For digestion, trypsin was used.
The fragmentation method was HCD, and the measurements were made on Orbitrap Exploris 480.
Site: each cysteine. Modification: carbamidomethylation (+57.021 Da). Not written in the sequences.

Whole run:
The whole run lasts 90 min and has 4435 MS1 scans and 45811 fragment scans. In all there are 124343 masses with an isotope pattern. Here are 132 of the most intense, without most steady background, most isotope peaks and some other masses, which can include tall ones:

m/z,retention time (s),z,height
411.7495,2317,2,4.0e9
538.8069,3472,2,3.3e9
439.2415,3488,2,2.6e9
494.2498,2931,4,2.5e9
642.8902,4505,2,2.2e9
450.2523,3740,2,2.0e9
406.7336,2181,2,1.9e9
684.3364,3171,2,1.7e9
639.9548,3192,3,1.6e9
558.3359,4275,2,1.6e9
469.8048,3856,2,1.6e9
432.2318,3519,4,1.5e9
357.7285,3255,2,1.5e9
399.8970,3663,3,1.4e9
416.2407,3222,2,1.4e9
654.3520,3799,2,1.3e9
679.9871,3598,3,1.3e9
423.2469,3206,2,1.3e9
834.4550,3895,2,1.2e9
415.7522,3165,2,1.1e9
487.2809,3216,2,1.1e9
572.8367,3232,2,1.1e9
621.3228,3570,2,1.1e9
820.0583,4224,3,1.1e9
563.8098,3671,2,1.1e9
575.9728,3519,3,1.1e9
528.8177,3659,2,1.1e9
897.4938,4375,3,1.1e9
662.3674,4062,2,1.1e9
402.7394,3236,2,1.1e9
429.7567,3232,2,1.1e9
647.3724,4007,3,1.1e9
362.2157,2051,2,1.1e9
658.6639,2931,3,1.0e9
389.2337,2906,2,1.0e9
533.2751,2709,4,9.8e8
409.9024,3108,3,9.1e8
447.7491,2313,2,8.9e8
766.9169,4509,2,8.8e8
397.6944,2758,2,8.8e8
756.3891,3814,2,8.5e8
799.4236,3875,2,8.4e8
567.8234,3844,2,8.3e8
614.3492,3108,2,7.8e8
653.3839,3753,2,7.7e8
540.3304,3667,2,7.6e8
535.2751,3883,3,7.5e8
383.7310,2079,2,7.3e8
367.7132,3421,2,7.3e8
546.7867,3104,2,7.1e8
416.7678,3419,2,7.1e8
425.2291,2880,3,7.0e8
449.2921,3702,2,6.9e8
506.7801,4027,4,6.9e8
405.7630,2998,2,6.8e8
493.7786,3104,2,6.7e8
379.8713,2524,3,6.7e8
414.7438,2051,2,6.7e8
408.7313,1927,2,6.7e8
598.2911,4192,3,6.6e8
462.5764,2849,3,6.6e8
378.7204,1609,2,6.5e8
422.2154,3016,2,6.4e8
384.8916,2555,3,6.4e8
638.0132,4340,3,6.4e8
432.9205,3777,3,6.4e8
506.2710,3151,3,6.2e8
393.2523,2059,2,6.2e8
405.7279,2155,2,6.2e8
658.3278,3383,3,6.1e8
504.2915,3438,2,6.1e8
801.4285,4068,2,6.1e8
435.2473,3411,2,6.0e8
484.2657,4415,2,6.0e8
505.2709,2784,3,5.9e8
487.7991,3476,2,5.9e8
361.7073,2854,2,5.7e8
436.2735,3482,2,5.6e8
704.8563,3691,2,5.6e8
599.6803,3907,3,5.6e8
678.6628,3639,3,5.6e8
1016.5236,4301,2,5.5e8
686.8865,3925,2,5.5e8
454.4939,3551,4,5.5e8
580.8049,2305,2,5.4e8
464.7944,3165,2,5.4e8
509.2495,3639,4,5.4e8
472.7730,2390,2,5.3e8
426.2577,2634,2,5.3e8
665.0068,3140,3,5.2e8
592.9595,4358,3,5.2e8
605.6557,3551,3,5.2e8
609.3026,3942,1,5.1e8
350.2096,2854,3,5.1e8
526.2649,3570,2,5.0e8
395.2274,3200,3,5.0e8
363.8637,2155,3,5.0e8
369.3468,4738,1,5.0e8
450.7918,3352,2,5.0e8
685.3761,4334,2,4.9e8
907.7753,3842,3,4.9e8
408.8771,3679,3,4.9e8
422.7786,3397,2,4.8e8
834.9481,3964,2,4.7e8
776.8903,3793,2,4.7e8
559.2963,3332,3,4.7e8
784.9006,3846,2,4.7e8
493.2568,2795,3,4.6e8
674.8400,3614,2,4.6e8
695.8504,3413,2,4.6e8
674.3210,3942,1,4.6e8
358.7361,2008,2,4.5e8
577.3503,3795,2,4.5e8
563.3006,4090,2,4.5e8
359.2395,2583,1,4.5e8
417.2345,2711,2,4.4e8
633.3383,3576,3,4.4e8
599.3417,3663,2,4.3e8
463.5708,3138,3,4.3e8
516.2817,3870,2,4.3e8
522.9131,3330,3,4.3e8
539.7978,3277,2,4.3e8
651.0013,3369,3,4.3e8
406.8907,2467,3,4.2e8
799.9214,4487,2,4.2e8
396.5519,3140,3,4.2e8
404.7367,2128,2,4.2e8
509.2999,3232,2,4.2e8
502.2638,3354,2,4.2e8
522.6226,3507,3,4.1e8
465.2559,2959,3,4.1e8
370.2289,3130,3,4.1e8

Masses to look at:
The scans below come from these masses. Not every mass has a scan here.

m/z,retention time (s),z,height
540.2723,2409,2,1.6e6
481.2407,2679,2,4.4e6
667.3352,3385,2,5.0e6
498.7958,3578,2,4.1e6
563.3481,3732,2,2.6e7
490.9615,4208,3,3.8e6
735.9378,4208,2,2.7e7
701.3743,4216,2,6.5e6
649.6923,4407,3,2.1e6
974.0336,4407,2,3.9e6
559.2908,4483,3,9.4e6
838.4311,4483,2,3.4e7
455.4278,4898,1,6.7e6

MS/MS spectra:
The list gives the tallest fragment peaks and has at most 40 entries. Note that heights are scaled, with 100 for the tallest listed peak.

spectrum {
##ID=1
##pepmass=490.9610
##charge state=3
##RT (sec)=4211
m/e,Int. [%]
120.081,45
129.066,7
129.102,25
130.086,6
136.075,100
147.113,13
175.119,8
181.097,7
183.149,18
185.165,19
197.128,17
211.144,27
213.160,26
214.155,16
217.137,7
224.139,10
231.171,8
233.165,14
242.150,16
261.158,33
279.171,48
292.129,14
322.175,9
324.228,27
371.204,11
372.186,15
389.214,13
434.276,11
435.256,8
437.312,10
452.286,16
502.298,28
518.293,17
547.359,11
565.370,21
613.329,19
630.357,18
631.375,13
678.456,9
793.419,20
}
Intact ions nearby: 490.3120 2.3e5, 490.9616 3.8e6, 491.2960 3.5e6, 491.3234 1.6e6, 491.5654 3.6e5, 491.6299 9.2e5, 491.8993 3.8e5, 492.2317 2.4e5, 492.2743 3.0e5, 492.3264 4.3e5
Fragment matches: [(129.102, "y1-H2O"), (130.086, "y1-NH3"), (136.075, "Y immonium"), (147.113, "y1"), (183.149, "int. LP-CO"), (211.144, "int. LP"), (214.155, "a2"), (224.139, "b2-H2O"), (242.150, "b2"), (261.158, "y2"), (292.129, "int. YQ"), (322.175, "b3-NH3"), (324.228, "int. LPL"), (371.204, "y3-H2O"), (372.186, "y3-NH3"), (389.214, "y3"), (434.276, "b4-H2O"), (435.256, "b4-NH3"), (437.312, "int. LPLL"), (452.286, "b4"), (502.298, "y4"), (547.359, "b5-H2O"), (565.370, "b5"), (613.329, "y5-NH3"), (630.357, "y5"), (678.456, "b6"), (793.419, "y6")]
Candidate: QLPLLLYQIQNK (confidence 99%)

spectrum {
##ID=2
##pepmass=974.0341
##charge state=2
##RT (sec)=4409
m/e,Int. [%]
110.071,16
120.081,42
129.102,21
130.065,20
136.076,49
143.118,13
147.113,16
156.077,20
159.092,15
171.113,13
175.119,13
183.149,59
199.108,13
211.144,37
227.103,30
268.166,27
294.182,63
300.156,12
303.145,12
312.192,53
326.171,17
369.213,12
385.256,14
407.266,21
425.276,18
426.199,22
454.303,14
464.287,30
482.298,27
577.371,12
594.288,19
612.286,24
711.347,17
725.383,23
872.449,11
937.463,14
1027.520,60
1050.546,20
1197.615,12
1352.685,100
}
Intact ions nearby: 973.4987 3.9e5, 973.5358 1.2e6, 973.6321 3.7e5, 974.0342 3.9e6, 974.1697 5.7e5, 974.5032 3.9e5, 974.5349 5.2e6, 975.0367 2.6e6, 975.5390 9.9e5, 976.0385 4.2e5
Fragment matches: [(110.071, "H immonium"), (120.081, "F immonium"), (143.118, "a2"), (156.077, "y1"), (171.113, "b2"), (268.166, "b3"), (294.182, "int. PIT-H2O"), (303.145, "y2"), (312.192, "int. PIT"), (326.171, "int. PEV"), (425.276, "int. IPIT"), (426.199, "int. PAQE"), (454.303, "a5"), (464.287, "b5-H2O"), (482.298, "b5"), (577.371, "b6-H2O"), (1027.520, "y9"), (1352.685, "y12")]
Candidate: GIPITLPEVPAQESVIFH (confidence 90%)

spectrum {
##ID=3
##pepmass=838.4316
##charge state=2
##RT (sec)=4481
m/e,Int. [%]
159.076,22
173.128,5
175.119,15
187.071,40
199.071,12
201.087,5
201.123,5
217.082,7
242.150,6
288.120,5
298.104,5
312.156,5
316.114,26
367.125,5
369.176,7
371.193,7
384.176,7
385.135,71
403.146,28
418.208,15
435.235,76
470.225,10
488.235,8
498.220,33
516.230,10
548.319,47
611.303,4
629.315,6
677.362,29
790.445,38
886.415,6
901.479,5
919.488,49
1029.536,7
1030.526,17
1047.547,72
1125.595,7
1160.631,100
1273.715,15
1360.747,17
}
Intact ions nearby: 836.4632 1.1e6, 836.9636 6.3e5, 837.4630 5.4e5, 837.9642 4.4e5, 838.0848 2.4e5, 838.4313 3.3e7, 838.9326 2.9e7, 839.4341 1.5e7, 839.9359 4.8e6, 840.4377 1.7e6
Fragment matches: [(159.076, "a2"), (173.128, "int. SI-CO"), (175.119, "y1"), (187.071, "b2"), (199.071, "int. ES-H2O"), (201.087, "int. AE"), (201.123, "int. SI"), (217.082, "int. ES"), (242.150, "int. LQ"), (288.120, "a3"), (298.104, "b3-H2O"), (316.114, "b3"), (371.193, "int. LQE"), (385.135, "b4-H2O"), (403.146, "b4"), (418.208, "y3-NH3"), (435.235, "y3"), (488.235, "a5"), (498.220, "b5-H2O"), (516.230, "b5"), (548.319, "y4"), (611.303, "b6-H2O"), (629.315, "b6"), (677.362, "y5"), (790.445, "y6"), (886.415, "b8"), (901.479, "y7-H2O"), (919.488, "y7"), (1029.536, "y8-H2O"), (1030.526, "y8-NH3"), (1047.547, "y8"), (1160.631, "y9"), (1273.715, "y10"), (1360.747, "y11")]
Candidate: DAESILQELELPYR (confidence 99%)

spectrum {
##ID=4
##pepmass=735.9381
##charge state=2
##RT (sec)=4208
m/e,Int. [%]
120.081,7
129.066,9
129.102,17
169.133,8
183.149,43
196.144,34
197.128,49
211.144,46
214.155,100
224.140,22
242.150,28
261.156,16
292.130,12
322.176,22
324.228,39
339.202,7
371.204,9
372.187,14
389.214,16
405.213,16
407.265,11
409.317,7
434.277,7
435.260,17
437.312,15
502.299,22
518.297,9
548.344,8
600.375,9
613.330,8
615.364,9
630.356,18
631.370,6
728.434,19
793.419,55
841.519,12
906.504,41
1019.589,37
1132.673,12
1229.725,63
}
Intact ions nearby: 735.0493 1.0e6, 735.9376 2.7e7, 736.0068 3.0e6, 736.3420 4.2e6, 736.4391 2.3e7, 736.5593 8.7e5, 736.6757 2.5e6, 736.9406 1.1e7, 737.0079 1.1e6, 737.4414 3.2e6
Same neutral mass as scan 1, at another charge and at about the same time. Recurring here: that scan's b2, y2, y3, y4, y5 and y6.
Fragment matches: [(129.102, "y1-H2O"), (183.149, "int. LP-CO"), (211.144, "int. LP"), (214.155, "a2"), (224.140, "b2-H2O"), (242.150, "b2"), (261.156, "y2"), (292.130, "int. YQ"), (322.176, "b3-NH3"), (324.228, "int. LPL"), (339.202, "b3"), (371.204, "y3-H2O"), (372.187, "y3-NH3"), (389.214, "y3"), (405.213, "int. LYQ"), (434.277, "b4-H2O"), (435.260, "b4-NH3"), (437.312, "int. LPLL"), (502.299, "y4"), (518.297, "int. LLYQ"), (548.344, "b5-NH3"), (600.375, "int. PLLLY"), (613.330, "y5-NH3"), (615.364, "y10++"), (630.356, "y5"), (728.434, "int. PLLLYQ"), (793.419, "y6"), (841.519, "b7"), (906.504, "y7"), (1019.589, "y8"), (1132.673, "y9"), (1229.725, "y10")]
Candidate: QLPLLLYQIQNK (confidence 99%)

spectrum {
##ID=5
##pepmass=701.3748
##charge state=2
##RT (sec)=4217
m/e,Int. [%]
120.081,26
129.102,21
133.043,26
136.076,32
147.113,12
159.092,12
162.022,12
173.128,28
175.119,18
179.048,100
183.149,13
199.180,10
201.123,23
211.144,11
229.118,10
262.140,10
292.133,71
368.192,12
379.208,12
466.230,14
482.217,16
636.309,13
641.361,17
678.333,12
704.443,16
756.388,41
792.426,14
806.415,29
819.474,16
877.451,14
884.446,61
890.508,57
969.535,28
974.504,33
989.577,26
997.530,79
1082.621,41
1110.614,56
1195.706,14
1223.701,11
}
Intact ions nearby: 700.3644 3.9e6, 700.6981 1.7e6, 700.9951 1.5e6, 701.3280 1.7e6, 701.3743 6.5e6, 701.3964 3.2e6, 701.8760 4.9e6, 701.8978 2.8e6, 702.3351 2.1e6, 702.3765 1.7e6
Fragment matches: [(133.043, "C(cam) immonium"), (179.048, "y1"), (201.123, "int. LD-CO"), (229.118, "int. LD"), (292.133, "y2"), (641.361, "b5"), (756.388, "b6"), (884.446, "b7"), (969.535, "y8-H2O"), (997.530, "b8"), (1082.621, "a9"), (1110.614, "b9"), (1195.706, "a10"), (1223.701, "b10")]
Candidate: REELLDQLILC (confidence 99%)

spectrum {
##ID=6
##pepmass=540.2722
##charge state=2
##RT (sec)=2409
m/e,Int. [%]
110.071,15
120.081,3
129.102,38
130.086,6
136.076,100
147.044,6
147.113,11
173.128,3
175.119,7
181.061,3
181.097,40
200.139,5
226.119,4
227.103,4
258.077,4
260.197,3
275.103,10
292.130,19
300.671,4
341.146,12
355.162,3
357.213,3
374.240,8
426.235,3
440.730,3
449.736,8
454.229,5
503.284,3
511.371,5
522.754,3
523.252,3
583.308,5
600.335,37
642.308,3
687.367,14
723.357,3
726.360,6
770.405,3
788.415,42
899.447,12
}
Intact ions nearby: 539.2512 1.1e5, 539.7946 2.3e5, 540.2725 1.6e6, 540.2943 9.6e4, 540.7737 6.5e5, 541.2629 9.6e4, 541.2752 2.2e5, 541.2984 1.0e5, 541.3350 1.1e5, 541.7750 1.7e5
Fragment matches: [(129.102, "y1-H2O"), (130.086, "y1-NH3"), (136.076, "Y immonium"), (147.113, "y1"), (227.103, "int. PE"), (260.197, "y2"), (275.103, "b2-NH3"), (292.130, "b2"), (300.671, "y5++"), (341.146, "int. PEN"), (357.213, "y3-NH3"), (374.240, "y3"), (449.736, "y8-H2O++"), (454.229, "int. PENL"), (503.284, "y4"), (583.308, "y5-NH3"), (600.335, "y5"), (687.367, "y6"), (770.405, "y7-H2O"), (788.415, "y7"), (899.447, "y8-NH3")]
Candidate: YQTSPENLK (confidence 99%)

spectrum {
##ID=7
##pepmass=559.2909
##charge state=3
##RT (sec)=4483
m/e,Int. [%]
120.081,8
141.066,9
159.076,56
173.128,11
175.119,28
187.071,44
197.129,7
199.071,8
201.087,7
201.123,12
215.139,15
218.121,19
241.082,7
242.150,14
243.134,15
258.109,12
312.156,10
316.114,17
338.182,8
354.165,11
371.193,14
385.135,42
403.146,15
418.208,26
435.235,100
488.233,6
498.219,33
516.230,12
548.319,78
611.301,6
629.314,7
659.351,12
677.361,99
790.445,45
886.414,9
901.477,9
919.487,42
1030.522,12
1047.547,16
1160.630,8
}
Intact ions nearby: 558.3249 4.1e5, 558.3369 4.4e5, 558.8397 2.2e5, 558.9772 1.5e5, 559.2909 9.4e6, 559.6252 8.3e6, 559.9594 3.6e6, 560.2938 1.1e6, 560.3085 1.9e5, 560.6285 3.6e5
The same neutral mass as scan 3, at another charge and at about the same time. Recurring here: scan 3's y1, y3, y4, y5, y6, y7, y8 and y9.
Fragment matches: [(159.076, "a2"), (173.128, "int. SI-CO"), (175.119, "y1"), (187.071, "b2"), (201.087, "int. AE"), (201.123, "int. SI"), (215.139, "int. EL-CO"), (218.121, "y3++"), (242.150, "int. LQ"), (243.134, "int. EL"), (258.109, "int. QE"), (316.114, "b3"), (338.182, "y2"), (371.193, "int. LQE"), (385.135, "b4-H2O"), (403.146, "b4"), (418.208, "y3-NH3"), (435.235, "y3"), (488.233, "a5"), (498.219, "b5-H2O"), (516.230, "b5"), (548.319, "y4"), (611.301, "b6-H2O"), (629.314, "b6"), (659.351, "y5-H2O"), (677.361, "y5"), (790.445, "y6"), (886.414, "b8"), (901.477, "y7-H2O"), (919.487, "y7"), (1030.522, "y8-NH3"), (1047.547, "y8"), (1160.630, "y9")]
Candidate: DAESILQELELPYR (confidence 99%)

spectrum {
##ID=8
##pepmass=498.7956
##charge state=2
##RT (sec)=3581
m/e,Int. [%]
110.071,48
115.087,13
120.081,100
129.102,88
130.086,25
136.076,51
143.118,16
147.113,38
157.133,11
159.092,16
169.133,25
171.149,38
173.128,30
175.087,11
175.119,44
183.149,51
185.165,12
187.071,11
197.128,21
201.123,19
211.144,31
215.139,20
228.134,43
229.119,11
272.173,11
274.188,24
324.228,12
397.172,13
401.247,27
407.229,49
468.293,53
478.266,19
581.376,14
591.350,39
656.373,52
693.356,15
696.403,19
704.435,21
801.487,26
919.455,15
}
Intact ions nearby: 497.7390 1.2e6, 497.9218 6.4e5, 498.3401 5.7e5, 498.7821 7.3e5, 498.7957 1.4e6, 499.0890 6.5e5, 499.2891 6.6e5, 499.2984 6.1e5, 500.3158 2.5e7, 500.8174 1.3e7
Fragment matches: [(175.119, "y1"), (228.134, "b2"), (274.188, "y2"), (591.350, "b6-NH3"), (656.373, "y6")]
Candidate: LNIPLGDVR (confidence 70%); else LNLPLGDVR (confidence 30%)

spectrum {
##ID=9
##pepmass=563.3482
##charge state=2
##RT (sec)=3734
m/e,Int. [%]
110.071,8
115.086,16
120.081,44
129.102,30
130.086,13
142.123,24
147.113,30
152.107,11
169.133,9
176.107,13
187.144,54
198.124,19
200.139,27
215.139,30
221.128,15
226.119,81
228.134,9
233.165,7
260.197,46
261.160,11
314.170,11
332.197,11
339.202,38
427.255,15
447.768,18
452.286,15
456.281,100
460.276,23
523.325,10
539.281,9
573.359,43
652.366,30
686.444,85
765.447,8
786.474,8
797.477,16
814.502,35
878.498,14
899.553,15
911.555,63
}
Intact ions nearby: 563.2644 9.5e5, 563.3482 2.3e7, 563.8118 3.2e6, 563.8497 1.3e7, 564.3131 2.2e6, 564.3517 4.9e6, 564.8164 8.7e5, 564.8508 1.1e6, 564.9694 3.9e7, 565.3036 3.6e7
Fragment matches: [(129.102, "y1-H2O"), (130.086, "y1-NH3"), (147.113, "y1"), (187.144, "a2"), (198.124, "int. PQ-CO"), (215.139, "b2"), (226.119, "int. PQ"), (260.197, "y2"), (314.170, "int. IAE"), (339.202, "int. PQI"), (427.255, "int. IIAE"), (447.768, "y8-NH3++"), (452.286, "int. PQII"), (456.281, "y8++"), (460.276, "y4"), (523.325, "int. PQIIA"), (573.359, "y5"), (652.366, "int. PQIIAE"), (686.444, "y6"), (797.477, "y7-NH3"), (814.502, "y7"), (911.555, "y8")]
Candidate: LTPQIIAELK (confidence 99%)

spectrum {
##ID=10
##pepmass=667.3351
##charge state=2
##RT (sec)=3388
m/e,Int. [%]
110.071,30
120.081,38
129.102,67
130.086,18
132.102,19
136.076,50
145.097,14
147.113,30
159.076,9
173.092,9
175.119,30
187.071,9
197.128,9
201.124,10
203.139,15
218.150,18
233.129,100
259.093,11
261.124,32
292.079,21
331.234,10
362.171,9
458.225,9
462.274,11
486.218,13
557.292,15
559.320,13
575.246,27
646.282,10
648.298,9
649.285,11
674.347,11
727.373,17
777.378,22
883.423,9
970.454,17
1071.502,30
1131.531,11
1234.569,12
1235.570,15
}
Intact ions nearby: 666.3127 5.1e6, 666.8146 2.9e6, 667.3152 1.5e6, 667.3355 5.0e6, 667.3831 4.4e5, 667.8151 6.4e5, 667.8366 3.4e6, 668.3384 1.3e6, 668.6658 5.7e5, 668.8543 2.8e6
Fragment matches: [(120.081, "F immonium"), (132.102, "y1"), (203.139, "y2"), (557.292, "b5"), (777.378, "y8"), (1131.531, "b11")]
Candidate: VKEEAPGTGFDAL (confidence 70%)

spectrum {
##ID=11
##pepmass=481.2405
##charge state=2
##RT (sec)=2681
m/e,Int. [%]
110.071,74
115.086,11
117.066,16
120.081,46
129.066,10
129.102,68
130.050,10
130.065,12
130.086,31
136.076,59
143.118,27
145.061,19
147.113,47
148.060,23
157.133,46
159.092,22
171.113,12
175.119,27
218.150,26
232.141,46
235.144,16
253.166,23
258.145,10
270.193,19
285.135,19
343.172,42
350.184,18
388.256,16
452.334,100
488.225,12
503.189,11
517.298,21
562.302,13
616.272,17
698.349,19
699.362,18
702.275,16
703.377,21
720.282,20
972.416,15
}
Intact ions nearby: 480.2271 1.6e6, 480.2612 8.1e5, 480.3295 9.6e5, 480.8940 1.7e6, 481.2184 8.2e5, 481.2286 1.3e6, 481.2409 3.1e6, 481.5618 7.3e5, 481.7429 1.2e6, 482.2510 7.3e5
Fragment matches: [(117.066, "a2"), (129.102, "y1-H2O"), (130.086, "y1-NH3"), (145.061, "b2"), (147.113, "y1"), (159.092, "W immonium"), (218.150, "y2"), (388.256, "y4"), (517.298, "y5"), (703.377, "y6")]
Candidate: SGNWEAVAK (confidence 99%)

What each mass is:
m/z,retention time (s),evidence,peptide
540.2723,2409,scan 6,YQTSPENLK
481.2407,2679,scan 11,SGNWEAVAK
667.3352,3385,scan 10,VKEEAPGTGFDAL (uncertain)
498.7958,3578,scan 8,LNIPLGDVR (I or L uncertain)
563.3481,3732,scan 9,LTPQIIAELK
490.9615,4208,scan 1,QLPLLLYQIQNK
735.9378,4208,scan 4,QLPLLLYQIQNK
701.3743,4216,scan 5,REELLDQLILC
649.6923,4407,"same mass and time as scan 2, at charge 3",GIPITLPEVPAQESVIFH
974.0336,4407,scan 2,GIPITLPEVPAQESVIFH
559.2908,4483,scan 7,DAESILQELELPYR
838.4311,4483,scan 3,DAESILQELELPYR
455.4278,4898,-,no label